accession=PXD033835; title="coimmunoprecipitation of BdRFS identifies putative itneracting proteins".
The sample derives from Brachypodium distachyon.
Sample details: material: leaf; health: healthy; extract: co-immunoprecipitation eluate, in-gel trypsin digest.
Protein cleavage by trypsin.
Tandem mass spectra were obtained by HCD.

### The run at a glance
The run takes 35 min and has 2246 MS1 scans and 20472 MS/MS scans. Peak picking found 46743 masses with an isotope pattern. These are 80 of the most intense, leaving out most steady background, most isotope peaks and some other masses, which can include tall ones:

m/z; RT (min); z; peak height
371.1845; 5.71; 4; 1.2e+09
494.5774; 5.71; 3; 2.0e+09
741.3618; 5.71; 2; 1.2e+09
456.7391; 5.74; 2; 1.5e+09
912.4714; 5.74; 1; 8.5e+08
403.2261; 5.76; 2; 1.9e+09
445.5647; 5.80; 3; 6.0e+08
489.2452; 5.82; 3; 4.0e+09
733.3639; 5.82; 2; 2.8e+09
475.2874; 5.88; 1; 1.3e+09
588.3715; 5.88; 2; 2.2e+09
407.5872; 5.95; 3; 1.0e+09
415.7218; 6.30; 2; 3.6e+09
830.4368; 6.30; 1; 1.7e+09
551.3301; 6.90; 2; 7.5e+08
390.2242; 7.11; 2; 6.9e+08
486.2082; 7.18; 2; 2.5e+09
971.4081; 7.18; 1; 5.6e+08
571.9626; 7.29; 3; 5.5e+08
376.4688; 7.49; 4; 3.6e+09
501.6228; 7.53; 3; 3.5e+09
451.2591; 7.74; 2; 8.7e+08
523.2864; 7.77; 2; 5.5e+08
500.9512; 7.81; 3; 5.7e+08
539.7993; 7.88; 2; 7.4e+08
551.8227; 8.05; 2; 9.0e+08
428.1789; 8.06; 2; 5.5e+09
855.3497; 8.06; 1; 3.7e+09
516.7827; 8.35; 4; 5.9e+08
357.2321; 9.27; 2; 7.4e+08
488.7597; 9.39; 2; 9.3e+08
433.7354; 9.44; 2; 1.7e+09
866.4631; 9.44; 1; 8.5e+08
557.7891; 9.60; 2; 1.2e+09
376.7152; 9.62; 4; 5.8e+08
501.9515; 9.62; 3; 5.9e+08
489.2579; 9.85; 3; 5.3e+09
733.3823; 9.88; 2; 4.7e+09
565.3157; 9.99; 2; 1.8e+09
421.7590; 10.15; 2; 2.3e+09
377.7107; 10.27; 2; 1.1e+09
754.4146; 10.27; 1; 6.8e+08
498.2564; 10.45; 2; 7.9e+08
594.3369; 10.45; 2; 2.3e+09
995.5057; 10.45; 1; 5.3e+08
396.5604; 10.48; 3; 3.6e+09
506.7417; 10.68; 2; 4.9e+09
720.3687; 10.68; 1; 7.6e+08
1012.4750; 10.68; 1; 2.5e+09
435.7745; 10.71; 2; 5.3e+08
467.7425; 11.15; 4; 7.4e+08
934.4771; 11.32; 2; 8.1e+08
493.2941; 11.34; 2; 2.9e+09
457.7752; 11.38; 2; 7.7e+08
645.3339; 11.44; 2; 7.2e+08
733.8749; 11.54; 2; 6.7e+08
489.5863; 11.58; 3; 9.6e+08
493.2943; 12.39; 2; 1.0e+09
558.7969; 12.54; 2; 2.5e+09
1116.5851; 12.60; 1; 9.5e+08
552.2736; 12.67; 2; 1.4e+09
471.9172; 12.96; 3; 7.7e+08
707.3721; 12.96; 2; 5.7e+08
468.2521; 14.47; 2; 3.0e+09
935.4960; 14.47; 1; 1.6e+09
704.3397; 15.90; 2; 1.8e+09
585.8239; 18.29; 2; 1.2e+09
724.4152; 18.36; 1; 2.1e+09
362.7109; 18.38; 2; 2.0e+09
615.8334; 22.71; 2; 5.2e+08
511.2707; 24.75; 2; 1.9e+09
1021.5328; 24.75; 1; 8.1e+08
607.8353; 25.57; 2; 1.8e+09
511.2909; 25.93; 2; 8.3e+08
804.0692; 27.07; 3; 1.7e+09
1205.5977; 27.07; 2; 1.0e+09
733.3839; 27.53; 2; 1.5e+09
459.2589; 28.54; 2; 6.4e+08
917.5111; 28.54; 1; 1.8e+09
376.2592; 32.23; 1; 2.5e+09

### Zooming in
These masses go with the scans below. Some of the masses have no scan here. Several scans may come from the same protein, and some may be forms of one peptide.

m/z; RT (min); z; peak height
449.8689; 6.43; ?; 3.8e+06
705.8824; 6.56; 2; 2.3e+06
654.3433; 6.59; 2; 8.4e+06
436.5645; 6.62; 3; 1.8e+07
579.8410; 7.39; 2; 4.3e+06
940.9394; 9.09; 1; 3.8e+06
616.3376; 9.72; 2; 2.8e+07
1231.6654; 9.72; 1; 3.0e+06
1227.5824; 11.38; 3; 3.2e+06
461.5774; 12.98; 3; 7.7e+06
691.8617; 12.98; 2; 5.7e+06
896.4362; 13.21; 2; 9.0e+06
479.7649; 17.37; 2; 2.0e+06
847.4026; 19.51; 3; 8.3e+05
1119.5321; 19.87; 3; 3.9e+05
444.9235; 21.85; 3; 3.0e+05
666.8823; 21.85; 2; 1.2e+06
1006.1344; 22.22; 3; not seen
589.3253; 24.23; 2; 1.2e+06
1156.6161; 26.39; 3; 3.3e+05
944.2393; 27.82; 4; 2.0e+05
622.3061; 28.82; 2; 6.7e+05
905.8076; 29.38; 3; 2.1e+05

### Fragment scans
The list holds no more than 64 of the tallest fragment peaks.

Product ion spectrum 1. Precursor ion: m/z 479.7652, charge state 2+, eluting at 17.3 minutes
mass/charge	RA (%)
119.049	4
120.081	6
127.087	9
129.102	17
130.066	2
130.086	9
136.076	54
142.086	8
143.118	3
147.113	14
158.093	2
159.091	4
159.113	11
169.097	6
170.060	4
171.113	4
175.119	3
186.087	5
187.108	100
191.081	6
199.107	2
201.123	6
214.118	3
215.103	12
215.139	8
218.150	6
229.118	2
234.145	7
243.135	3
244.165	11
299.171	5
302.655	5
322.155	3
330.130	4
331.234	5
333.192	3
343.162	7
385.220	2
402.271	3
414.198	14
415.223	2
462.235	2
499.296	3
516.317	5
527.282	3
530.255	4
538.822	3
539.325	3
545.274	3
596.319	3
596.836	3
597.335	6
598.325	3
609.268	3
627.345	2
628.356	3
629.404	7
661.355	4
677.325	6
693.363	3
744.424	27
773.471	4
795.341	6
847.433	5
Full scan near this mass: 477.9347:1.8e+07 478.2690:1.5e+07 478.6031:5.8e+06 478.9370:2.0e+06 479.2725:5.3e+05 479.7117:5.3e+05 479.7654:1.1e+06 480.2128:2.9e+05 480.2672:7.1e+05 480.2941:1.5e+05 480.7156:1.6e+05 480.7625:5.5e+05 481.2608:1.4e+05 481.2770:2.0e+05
Fragment matches:
- 129.102: y1-H2O
- 130.086: y1-NH3
- 147.113: y1
- 158.093: NA-CO internal
- 186.087: NA internal
- 187.108: a2
- 201.123: y2-NH3
- 215.103: b2
- 218.150: y2
- 229.118: DL internal
- 299.171: LNA internal
- 330.130: b3
- 331.234: y3
- 343.162: DLN internal
- 402.271: y4
- 414.198: DLNA internal
- 516.317: y5
- 629.404: y6
- 744.424: y7
Candidate: DVDLNALAK
How sure: 0.99
Other candidates: none

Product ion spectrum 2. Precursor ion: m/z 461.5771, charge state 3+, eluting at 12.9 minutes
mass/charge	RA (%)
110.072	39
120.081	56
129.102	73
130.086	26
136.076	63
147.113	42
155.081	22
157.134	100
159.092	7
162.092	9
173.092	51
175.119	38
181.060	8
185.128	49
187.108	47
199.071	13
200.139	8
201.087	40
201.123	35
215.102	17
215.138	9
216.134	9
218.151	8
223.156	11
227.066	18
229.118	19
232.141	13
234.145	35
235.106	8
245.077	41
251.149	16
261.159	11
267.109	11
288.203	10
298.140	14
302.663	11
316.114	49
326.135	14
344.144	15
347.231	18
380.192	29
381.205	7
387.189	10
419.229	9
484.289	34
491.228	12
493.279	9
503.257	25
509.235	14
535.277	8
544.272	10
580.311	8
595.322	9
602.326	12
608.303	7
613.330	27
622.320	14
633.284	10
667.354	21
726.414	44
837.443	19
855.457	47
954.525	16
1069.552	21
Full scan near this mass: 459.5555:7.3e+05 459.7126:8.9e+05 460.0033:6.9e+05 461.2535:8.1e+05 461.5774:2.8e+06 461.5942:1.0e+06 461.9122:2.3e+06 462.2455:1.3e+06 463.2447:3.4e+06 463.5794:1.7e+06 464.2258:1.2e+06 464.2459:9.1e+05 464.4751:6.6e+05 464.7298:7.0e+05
Fragment matches:
- 110.072: H immonium
- 129.102: y1-H2O
- 130.086: y1-NH3
- 147.113: y1
- 157.134: a2
- 185.128: b2
- 216.134: y2-H2O
- 234.145: y2
- 316.114: AED internal
- 326.135: EDV-H2O internal
- 344.144: EDV internal
- 347.231: y3
- 380.192: LEH internal
- 419.229: y7-H2O²⁺
- 484.289: y4
- 493.279: LEHI internal
- 509.235: ELEH internal
- 535.277: y9²⁺
- 595.322: y5-H2O
- 613.330: y5
- 726.414: y6
- 837.443: y7-H2O
- 855.457: y7
- 954.525: y8
- 1069.552: y9
Candidate: LAEDVELEHISK
How sure: 0.99
Other candidates: none

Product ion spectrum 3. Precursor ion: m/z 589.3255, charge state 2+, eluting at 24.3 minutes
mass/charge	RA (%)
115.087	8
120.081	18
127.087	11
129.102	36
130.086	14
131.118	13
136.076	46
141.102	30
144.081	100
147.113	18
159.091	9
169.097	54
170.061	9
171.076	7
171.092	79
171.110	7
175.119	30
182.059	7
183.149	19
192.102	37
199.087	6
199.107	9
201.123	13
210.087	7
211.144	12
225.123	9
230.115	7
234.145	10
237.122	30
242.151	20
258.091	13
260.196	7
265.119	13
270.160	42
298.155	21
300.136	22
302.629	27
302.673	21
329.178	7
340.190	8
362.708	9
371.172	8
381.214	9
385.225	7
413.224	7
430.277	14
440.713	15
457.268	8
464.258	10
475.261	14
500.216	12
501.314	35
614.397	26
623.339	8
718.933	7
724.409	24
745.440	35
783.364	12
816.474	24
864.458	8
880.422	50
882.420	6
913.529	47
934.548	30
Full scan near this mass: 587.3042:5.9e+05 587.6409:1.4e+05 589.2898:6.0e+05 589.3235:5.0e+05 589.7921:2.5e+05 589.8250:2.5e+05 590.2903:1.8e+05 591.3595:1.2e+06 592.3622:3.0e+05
Fragment matches:
- 136.076: Y immonium
- 175.119: y1
- 237.122: a2
- 265.119: b2
- 300.136: PAM internal
- 413.224: PAMI internal
- 430.277: y4
- 457.268: y9²⁺
- 501.314: y5
- 614.397: y6
- 745.440: y7
- 816.474: y8
- 913.529: y9
Candidate: YTPAMIAALAR
How sure: 0.99
Other candidates: none

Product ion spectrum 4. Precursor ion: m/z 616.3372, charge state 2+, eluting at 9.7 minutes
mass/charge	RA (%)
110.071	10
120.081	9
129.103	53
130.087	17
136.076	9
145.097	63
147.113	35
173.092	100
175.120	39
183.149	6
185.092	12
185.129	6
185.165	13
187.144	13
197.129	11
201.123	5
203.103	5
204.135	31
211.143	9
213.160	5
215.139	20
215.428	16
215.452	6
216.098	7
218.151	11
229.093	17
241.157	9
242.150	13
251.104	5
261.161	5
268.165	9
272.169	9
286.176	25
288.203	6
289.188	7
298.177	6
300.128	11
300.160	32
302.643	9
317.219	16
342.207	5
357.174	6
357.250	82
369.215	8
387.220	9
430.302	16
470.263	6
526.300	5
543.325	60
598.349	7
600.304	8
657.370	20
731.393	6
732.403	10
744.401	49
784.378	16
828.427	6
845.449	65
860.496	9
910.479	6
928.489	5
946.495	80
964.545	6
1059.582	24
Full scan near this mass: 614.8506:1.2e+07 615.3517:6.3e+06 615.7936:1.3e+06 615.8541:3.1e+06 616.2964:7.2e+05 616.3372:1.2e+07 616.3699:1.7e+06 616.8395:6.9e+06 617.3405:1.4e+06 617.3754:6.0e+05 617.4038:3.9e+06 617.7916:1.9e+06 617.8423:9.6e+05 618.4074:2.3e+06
Fragment matches:
- 145.097: a2
- 173.092: b2
- 175.120: y1
- 185.092: PS internal
- 185.129: AL internal
- 187.144: LT-CO internal
- 197.129: LT-H2O internal
- 203.103: TT internal
- 215.139: LT internal
- 268.165: b3-H2O
- 286.176: b3
- 288.203: y2
- 369.215: b4-H2O
- 387.220: b4
- 470.263: b5-H2O
- 526.300: y5-NH3
- 543.325: y5
- 657.370: y6
- 744.401: y7
- 828.427: y8-NH3
- 845.449: y8
- 928.489: y9-H2O
- 946.495: y9
- 1059.582: y10
Candidate: TALTTSNPSALR
How sure: 0.99
Other candidates: none

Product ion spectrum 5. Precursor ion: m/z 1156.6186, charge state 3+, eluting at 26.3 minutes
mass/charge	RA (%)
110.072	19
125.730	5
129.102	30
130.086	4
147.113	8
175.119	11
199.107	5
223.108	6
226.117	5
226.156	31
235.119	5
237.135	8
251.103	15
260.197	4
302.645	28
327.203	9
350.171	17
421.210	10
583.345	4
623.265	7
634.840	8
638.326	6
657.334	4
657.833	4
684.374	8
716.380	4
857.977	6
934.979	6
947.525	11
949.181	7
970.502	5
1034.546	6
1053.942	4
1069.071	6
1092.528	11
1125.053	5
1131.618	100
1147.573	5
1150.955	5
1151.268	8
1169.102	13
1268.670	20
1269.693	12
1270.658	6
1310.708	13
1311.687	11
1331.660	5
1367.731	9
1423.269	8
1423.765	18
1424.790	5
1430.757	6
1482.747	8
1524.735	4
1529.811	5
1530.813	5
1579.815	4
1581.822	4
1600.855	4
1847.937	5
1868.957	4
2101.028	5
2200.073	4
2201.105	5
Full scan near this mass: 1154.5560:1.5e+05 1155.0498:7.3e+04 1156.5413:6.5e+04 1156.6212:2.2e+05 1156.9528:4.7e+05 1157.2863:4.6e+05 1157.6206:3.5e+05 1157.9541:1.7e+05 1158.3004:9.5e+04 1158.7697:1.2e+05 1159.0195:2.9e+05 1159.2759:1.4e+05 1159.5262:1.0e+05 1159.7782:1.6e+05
Fragment matches:
- 110.072: H immonium
- 175.119: y1
- 199.107: PT internal
- 223.108: a2
- 226.156: PK internal
- 235.119: HP internal
- 237.135: VH internal
- 251.103: b2
- 327.203: KPT internal
- 350.171: b3
- 421.210: b4
- 583.345: PTATIV internal
- 623.265: b6
- 634.840: y12²⁺
- 638.326: y6
- 657.334: b13-H2O²⁺
- 657.833: b13-NH3²⁺
- 684.374: y13²⁺
- 934.979: b19-H2O²⁺
- 947.525: y9
- 1034.546: y10
- 1069.071: y21²⁺
- 1131.618: y11
- 1150.955: parent-NH3³⁺
- 1169.102: b23²⁺
- 1268.670: y12
- 1310.708: y26²⁺
- 1331.660: b13
- 1367.731: y13
- 1423.269: y28²⁺
- 1423.765: y28²⁺ isotope
- 1430.757: b14
- 1482.747: y14
- 1529.811: b15
- 1530.813: b15 isotope
- 1581.822: y15
- 1600.855: b16
- 1868.957: b19-H2O
Candidate: SYVASDPKPTATIVVAGTQVDVHPSPLVAAFSSR
How sure: 0.99
Other candidates: none

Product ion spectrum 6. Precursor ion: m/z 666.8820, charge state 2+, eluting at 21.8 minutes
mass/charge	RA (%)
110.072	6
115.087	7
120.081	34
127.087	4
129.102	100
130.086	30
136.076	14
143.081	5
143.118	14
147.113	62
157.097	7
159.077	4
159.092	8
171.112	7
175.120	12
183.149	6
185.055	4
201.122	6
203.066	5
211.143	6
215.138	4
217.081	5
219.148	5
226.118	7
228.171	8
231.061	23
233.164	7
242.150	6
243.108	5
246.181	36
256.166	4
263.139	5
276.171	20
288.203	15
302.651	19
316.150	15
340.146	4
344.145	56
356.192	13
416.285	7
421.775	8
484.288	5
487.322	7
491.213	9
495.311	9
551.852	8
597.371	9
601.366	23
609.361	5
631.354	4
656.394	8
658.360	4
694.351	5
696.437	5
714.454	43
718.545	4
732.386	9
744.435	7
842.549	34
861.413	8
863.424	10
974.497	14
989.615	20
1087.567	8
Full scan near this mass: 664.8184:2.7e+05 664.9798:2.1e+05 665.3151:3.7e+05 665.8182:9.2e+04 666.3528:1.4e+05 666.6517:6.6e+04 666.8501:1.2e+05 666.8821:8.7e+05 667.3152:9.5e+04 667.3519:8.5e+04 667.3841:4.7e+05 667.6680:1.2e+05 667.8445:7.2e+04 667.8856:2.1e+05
Fragment matches:
- 120.081: F immonium
- 129.102: y1-H2O
- 130.086: y1-NH3
- 143.118: GI-CO internal
- 147.113: y1
- 171.112: GI internal
- 203.066: a2
- 228.171: y2-H2O
- 231.061: b2
- 242.150: AGI internal
- 243.108: NAG internal
- 246.181: y2
- 276.171: FK internal
- 316.150: a3
- 344.145: b3
- 356.192: INAG internal
- 416.285: y4
- 421.775: y8²⁺
- 487.322: y5
- 491.213: b4
- 495.311: y9²⁺
- 551.852: y10²⁺
- 601.366: y6
- 609.361: y11²⁺
- 658.360: parent-NH3²⁺
- 714.454: y7
- 732.386: b6
- 842.549: y8
- 974.497: b9
- 989.615: y9
- 1087.567: b10
Candidate: DDLFKINAGIVK
How sure: 0.99
Other candidates: none

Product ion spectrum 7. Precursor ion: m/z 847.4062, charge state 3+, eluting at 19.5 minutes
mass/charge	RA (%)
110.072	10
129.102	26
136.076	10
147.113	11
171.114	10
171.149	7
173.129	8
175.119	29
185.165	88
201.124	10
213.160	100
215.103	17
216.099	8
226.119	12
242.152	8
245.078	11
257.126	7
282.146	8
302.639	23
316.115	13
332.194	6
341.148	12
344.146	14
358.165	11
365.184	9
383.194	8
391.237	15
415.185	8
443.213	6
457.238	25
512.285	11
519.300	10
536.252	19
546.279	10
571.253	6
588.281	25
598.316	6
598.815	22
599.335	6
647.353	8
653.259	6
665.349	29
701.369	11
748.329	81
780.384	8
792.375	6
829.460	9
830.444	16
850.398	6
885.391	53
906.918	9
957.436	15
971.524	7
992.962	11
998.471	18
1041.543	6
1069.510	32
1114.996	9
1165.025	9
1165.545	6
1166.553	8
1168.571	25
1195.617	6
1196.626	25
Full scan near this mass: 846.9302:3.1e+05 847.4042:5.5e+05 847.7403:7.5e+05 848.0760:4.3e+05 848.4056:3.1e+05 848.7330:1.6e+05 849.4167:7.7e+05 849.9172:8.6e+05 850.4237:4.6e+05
Fragment matches:
- 110.072: H immonium
- 171.114: VA internal
- 175.119: y1
- 185.165: a2
- 213.160: b2
- 215.103: VD internal
- 216.099: TN internal
- 245.078: DE internal
- 316.115: DEA internal
- 344.146: VDE internal
- 415.185: VDEA internal
- 443.213: VVDE internal
- 536.252: y4
- 748.329: y6
- 792.375: y14²⁺
- 885.391: y7
- 906.918: y16²⁺
- 957.436: b9
- 992.962: y18²⁺
- 998.471: y8
- 1069.510: y9
- 1114.996: y20²⁺
- 1168.571: y10
Candidate: LVVDEATNDDNSVVALHPDTMER
How sure: 0.99
Other candidates: none

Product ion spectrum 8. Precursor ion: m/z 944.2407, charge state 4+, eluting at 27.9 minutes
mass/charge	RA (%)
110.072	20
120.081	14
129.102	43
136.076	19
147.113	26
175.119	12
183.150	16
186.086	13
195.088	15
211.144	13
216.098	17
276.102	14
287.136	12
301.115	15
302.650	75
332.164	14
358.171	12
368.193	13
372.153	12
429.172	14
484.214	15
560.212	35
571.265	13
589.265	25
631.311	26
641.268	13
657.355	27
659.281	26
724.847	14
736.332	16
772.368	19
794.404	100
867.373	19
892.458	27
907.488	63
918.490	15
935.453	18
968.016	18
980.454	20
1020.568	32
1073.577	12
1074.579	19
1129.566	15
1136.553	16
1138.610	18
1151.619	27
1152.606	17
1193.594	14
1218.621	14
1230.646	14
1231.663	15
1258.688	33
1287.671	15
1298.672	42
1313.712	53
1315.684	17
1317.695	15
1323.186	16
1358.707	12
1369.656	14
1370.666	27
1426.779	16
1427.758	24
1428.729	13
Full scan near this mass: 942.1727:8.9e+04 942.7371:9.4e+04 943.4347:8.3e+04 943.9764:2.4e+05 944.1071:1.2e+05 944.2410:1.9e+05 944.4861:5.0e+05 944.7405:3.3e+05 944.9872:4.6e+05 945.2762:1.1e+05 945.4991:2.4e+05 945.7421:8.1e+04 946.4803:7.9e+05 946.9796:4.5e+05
Fragment matches:
- 110.072: H immonium
- 129.102: y1-H2O
- 147.113: y1
- 186.086: AGG internal
- 216.098: a3
- 287.136: ANT internal
- 301.115: b4
- 358.171: ANTA internal
- 372.153: b5
- 429.172: b6
- 560.212: b7
- 641.268: b8-H2O
- 657.355: y14²⁺
- 659.281: b8
- 772.368: b9
- 918.490: y9
- 1073.577: y22²⁺
- 1074.579: y11
- 1230.646: y25²⁺
- 1287.671: y26²⁺
- 1313.712: y14
- 1323.186: y27²⁺
- 1358.707: y28²⁺
- 1370.666: b30-NH3²⁺
- 1426.779: y15
- 1428.729: b31²⁺
Candidate: DAGGAGMVLANTAANGQELVADAHLLPAAGVGEKEGSAIK
How sure: 0.90
Other candidates: none

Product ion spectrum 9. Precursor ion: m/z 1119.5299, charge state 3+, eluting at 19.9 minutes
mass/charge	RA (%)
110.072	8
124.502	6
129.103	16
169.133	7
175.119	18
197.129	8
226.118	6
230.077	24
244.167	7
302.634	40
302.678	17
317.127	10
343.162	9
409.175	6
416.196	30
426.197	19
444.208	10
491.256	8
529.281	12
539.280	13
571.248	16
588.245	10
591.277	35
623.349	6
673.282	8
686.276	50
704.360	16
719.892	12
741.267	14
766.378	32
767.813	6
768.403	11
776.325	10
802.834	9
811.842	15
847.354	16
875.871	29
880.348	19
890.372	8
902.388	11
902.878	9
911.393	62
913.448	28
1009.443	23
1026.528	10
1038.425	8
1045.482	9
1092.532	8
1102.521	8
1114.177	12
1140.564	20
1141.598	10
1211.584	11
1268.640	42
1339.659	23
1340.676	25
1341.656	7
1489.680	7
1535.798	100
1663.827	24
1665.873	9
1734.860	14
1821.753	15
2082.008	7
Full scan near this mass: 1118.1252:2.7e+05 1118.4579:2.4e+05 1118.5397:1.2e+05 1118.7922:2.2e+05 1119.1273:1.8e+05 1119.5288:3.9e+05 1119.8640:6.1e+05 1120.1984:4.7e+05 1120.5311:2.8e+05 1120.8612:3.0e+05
Fragment matches:
- 110.072: H immonium
- 169.133: PV-CO internal
- 175.119: y1
- 197.129: PV internal
- 226.118: GAP internal
- 491.256: y5
- 571.248: b5
- 588.245: b11²⁺
- 673.282: b13-H2O²⁺
- 686.276: b6
- 766.378: y8
- 767.813: b15-NH3²⁺
- 768.403: y16²⁺
- 776.325: b15²⁺
- 802.834: b16-H2O²⁺
- 811.842: b16²⁺
- 847.354: b17²⁺
- 875.871: b18²⁺
- 880.348: b8
- 902.388: b19-H2O²⁺
- 902.878: b19-NH3²⁺
- 911.393: b19²⁺
- 913.448: y9
- 1009.443: b21²⁺
- 1026.528: y10
- 1038.425: b10
- 1140.564: y11
- 1268.640: y13
- 1339.659: y14
- 1535.798: y16
- 1663.827: y18
- 1734.860: y19
- 1821.753: b19
Candidate: SPRDDDGHGTHTSSTAAGAPVAGANLFGFASGTAR
How sure: 0.99
Other candidates: none

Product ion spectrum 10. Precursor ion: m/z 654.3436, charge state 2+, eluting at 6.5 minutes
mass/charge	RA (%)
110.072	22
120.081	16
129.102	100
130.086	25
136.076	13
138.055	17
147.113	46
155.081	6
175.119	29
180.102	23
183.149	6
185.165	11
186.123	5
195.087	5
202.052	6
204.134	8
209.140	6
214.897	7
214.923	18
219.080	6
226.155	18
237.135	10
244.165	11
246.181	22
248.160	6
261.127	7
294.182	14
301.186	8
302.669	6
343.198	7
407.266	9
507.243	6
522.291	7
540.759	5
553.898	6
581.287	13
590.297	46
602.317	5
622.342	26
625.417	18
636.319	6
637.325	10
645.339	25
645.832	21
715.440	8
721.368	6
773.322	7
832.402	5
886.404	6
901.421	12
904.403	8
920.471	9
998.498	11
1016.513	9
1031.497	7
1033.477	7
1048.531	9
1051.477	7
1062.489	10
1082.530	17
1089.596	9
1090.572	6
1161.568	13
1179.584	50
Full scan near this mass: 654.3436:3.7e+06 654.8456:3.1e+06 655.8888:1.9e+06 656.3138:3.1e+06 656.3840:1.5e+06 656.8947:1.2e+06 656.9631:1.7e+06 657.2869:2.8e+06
Fragment matches:
- 120.081: F immonium
- 129.102: y1-H2O
- 130.086: y1-NH3
- 147.113: y1
- 226.155: b2
- 294.182: y2
- 407.266: y3
- 522.291: y4
- 581.287: b10²⁺
- 590.297: y10²⁺
- 637.325: y5
- 645.339: parent-H2O²⁺
- 645.832: parent-NH3²⁺
- 901.421: b8
- 1082.530: y9
- 1161.568: b10
- 1179.584: y10
Candidate: KPGMTRDDLFK
How sure: 0.99
Other candidates: none

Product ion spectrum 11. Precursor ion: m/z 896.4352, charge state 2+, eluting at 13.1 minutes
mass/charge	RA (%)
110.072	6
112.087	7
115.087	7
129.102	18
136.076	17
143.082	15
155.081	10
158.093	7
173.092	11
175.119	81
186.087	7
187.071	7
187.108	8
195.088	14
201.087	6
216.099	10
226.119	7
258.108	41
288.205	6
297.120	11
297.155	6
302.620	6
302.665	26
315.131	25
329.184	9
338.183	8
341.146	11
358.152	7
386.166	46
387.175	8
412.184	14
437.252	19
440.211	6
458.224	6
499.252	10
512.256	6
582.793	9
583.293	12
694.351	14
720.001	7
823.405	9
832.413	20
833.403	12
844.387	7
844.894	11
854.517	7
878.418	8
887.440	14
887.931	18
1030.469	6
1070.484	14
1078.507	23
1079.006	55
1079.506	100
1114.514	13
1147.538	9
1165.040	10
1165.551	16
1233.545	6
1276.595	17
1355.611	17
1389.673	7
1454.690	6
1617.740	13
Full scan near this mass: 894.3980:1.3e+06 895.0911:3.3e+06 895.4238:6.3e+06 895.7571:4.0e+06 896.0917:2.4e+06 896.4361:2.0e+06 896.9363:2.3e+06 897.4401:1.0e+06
Fragment matches:
- 112.087: R-NH3 immonium
- 136.076: Y immonium
- 158.093: y1-NH3
- 175.119: y1
- 187.071: b2
- 258.108: EGA internal
- 297.120: b3-H2O
- 315.131: b3
- 338.183: y2
- 386.166: b4
- 437.252: y3
- 499.252: b5
- 582.793: y10²⁺
- 583.293: y10²⁺ isotope
- 694.351: y6
- 823.405: y7
- 887.440: parent-H2O²⁺
- 887.931: parent-NH3²⁺
- 1147.538: y10-NH3
- 1276.595: y11-NH3
- 1355.611: b13
- 1389.673: y12-NH3
- 1454.690: b14
- 1617.740: b15
Candidate: (+42.01)-GSQAIEANREGAEVYR
How sure: 0.99
Other candidates: none

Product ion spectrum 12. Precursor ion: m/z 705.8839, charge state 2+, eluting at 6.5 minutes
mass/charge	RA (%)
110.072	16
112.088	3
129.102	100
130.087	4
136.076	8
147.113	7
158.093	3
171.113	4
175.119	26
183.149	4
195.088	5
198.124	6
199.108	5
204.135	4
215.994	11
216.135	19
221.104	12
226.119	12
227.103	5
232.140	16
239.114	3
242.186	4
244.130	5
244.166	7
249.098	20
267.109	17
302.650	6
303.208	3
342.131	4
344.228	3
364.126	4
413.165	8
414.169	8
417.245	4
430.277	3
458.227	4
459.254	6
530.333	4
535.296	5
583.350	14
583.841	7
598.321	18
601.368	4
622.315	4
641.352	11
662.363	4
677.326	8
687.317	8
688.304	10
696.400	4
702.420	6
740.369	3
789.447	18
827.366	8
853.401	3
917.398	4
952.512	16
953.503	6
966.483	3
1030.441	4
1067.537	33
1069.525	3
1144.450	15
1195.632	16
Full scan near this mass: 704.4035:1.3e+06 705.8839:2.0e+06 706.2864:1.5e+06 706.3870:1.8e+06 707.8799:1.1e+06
Fragment matches:
- 112.088: R-NH3 immonium
- 136.076: Y immonium
- 158.093: y1-NH3
- 175.119: y1
- 198.124: b2-H2O
- 199.108: b2-NH3
- 216.135: b2
- 344.228: b3
- 417.245: y3
- 459.254: b4
- 530.333: y4
- 583.350: y5-H2O
- 598.321: y10²⁺
- 601.368: y5
- 622.315: b5
- 662.363: y11²⁺
- 702.420: y6
- 789.447: y7
- 952.512: y8
- 1067.537: y9
- 1195.632: y10
Candidate: SKKDYSTAILER
How sure: 0.99
Other candidates: none

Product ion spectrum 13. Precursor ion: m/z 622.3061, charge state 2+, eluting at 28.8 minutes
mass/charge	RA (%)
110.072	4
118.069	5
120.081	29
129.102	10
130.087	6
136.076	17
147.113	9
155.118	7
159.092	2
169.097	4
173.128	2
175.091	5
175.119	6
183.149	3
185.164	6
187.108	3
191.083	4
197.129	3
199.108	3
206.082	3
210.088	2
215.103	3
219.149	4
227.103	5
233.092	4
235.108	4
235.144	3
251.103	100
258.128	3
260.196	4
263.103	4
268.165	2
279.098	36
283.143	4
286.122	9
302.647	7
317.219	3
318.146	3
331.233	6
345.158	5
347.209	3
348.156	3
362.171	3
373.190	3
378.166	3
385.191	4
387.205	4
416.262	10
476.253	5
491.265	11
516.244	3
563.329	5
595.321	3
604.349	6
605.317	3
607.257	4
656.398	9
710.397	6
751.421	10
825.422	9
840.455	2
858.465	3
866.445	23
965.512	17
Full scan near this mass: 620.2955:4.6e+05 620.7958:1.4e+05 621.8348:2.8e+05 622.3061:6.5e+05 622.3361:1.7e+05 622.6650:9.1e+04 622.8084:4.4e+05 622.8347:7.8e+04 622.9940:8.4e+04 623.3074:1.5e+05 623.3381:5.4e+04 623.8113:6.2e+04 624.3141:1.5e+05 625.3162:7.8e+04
Fragment matches:
- 120.081: F immonium
- 129.102: y1-H2O
- 130.087: y1-NH3
- 136.076: Y immonium
- 147.113: y1
- 187.108: VD-CO internal
- 215.103: VD internal
- 235.108: DF-CO internal
- 251.103: a2
- 260.196: y2
- 263.103: DF internal
- 279.098: b2
- 331.233: y3
- 345.158: LC(+57.02)A internal
- 362.171: VDF internal
- 378.166: b3
- 491.265: y4
- 604.349: y5
- 751.421: y6
- 866.445: y7
- 965.512: y8
Candidate: DYVDFLC(+57.02)ALK
How sure: 0.99
Other candidates: none

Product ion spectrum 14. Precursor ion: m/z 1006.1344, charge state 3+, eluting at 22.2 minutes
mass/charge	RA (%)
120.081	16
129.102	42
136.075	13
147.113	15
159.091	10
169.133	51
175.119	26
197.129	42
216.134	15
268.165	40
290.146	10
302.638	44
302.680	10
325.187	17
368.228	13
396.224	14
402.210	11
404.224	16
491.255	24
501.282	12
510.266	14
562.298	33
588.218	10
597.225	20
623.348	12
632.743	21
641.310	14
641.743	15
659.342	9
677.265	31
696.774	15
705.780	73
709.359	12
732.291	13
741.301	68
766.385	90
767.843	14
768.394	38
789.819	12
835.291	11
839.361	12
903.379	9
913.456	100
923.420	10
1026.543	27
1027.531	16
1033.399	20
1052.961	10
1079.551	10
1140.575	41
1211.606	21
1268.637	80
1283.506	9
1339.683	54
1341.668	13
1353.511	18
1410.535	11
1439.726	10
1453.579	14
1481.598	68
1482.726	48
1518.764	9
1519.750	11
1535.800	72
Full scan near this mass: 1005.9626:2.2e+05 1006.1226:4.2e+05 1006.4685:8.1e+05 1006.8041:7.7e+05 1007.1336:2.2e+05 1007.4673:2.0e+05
Against scan 9, the neutral mass is about 340.19 Da lighter. The peaks in common include that scan's y8, y9, y10, y11, y13, y14, y16 and y16²⁺. Moved by the same mass, divided by the ion's charge: that scan's b16²⁺ to 641.743 (b13²⁺ here), b17²⁺ to 677.265 (b14²⁺ here), b18²⁺ to 705.780 (b15²⁺ here), b19 to 1481.598 (b16 here), b19²⁺ to 741.301 (b16²⁺ here).
Fragment matches:
- 120.081: F immonium
- 169.133: PV-CO internal
- 175.119: y1
- 197.129: PV internal
- 268.165: APV internal
- 325.187: GAPV internal
- 396.224: PVAGA internal
- 404.224: y4
- 491.255: y5
- 510.266: PVAGAN internal
- 562.298: y6
- 597.225: b12-H2O²⁺
- 632.743: b13-H2O²⁺
- 641.743: b13²⁺
- 677.265: b14²⁺
- 696.774: b15-H2O²⁺
- 705.780: b15²⁺
- 709.359: y7
- 732.291: b16-H2O²⁺
- 741.301: b16²⁺
- 766.385: y8
- 768.394: y16²⁺
- 789.819: b17²⁺
- 835.291: b8
- 839.361: b18²⁺
- 903.379: b20²⁺
- 913.456: y9
- 1026.543: y10
- 1140.575: y11
- 1211.606: y12
- 1268.637: y13
- 1339.683: y14
- 1353.511: b14
- 1410.535: b15
- 1481.598: b16
- 1518.764: y16-NH3
- 1535.800: y16
Candidate: DDDGHGTHTSSTAAGAPVAGANLFGFASGTAR
How sure: 0.99
Other candidates: none

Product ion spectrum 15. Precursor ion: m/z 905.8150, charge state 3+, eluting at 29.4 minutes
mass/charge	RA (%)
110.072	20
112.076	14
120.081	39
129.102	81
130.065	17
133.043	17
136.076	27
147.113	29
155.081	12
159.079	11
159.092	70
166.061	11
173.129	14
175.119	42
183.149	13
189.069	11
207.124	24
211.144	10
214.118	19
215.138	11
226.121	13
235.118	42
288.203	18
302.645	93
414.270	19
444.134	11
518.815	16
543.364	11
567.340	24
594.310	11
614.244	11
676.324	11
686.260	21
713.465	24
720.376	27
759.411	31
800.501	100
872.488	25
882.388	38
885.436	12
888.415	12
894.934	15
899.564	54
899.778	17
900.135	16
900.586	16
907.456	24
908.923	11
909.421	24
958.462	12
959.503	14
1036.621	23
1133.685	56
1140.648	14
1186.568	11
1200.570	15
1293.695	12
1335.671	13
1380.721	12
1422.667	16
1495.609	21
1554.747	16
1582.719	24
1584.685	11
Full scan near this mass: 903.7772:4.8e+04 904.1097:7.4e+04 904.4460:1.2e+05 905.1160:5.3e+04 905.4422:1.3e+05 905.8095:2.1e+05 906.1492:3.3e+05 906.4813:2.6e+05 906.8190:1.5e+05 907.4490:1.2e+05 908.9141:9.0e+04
Fragment matches:
- 110.072: H immonium
- 120.081: b2-NH3²⁺
- 133.043: C(cam) immonium
- 175.119: y1
- 288.203: y2
- 518.815: y10²⁺
- 543.364: y5
- 567.340: y11²⁺
- 594.310: b11-NH3²⁺
- 713.465: y7
- 759.411: b6
- 800.501: y8
- 872.488: b7
- 899.564: y9
- 900.135: parent-NH3³⁺
- 908.923: b16²⁺
- 958.462: b17²⁺
- 1036.621: y10
- 1133.685: y11
- 1293.695: y12
- 1335.671: b12
- 1380.721: y13
- 1582.719: b14
Candidate: RVEFNIISGTSMSC(+57.02)PHVSGLAALLR
How sure: 0.99
Other candidates: none

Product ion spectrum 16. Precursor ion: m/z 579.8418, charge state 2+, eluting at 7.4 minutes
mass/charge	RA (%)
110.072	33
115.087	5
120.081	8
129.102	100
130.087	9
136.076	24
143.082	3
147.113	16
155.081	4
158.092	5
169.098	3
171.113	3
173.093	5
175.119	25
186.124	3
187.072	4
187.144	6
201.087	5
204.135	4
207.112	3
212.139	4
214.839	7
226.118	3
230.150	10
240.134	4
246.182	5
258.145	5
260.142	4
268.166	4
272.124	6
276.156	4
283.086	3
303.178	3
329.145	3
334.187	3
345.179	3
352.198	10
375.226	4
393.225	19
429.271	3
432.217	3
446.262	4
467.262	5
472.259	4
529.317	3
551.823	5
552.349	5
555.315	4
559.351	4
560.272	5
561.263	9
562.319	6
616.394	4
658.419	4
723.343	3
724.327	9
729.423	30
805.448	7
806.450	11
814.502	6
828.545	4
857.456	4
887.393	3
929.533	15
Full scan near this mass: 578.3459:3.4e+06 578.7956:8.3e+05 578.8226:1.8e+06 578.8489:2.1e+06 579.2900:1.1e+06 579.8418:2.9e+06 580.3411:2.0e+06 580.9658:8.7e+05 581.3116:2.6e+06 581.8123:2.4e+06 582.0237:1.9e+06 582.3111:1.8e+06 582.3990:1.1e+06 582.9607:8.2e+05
Fragment matches:
- 129.102: y1-H2O
- 130.087: y1-NH3
- 147.113: y1
- 212.139: b2-H2O
- 230.150: b2
- 258.145: y2-H2O
- 276.156: y2
- 345.179: b3
- 375.226: y3
- 446.262: y4
- 529.317: y10²⁺
- 559.351: y5
- 658.419: y6
- 814.502: y8
- 929.533: y9
Candidate: TKDGVVLAVEK
How sure: 0.99
Other candidates: none

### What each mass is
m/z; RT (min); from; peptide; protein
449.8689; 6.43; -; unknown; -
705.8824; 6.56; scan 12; SKKDYSTAILER; Cell division cycle protein 48 (I1H9M9)
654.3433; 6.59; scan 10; KPGMTRDDLFK; Malate dehydrogenase (I1HG64)
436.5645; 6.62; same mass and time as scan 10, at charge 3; KPGMTRDDLFK; Malate dehydrogenase (I1HG64)
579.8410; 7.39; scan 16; TKDGVVLAVEK; Proteasome subunit alpha type (I1IKE1)
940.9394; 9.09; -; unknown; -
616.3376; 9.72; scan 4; TALTTSNPSALR; Cell division cycle protein 48 (I1H9M9)
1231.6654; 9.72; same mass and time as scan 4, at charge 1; TALTTSNPSALR; Cell division cycle protein 48 (I1H9M9)
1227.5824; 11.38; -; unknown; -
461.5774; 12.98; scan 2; LAEDVELEHISK; Cell division cycle protein 48 (I1H9M9)
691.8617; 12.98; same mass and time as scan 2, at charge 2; LAEDVELEHISK; Cell division cycle protein 48 (I1H9M9)
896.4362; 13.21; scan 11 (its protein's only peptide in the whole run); (+42.01)-GSQAIEANREGAEVYR; DUF538 family protein (I1HD74) (rests on one peptide)
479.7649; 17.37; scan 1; DVDLNALAK; Cell division cycle protein 48 (I1H9M9)
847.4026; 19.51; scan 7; LVVDEATNDDNSVVALHPDTMER; Cell division cycle protein 48 (I1H9M9)
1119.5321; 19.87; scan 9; SPRDDDGHGTHTSSTAAGAPVAGANLFGFASGTAR; Subtilisin-like protease (A0A0Q3RMQ7)
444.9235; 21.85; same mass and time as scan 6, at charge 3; DDLFKINAGIVK; Malate dehydrogenase (I1HG64)
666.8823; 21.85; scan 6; DDLFKINAGIVK; Malate dehydrogenase (I1HG64)
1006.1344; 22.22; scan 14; DDDGHGTHTSSTAAGAPVAGANLFGFASGTAR; Subtilisin-like protease (A0A0Q3RMQ7)
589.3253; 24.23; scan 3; YTPAMIAALAR; Subtilisin-like protease (A0A0Q3RMQ7)
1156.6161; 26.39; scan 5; SYVASDPKPTATIVVAGTQVDVHPSPLVAAFSSR; Subtilisin-like protease (A0A0Q3RMQ7)
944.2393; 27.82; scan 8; DAGGAGMVLANTAANGQELVADAHLLPAAGVGEKEGSAIK; Subtilisin-like protease (A0A0Q3RMQ7)
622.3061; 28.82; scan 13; DYVDFLC(+57.02)ALK; Subtilisin-like protease (A0A0Q3RMQ7)
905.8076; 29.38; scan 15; RVEFNIISGTSMSC(+57.02)PHVSGLAALLR; Subtilisin-like protease (A0A0Q3RMQ7)

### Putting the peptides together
- Scans 1, 2, 4, 7 and 12: 5 peptides of Cell division cycle protein 48 (LOC100821246, I1H9M9). These scans cover residues 17-28, 35-57, 398-409, 462-473 and 677-685 of its 811 residues.
- Scans 3, 5, 8, 9, 13, 14 and 15: 7 peptides of Subtilisin-like protease (LOC100833972, A0A0Q3RMQ7). These scans cover residues 209-243, 423-496, 536-560 and 627-647 of its 773 residues.
- Scans 6 and 10: 2 peptides of Malate dehydrogenase (LOC100832550, I1HG64). These scans cover residues 108-125 of its 341 residues.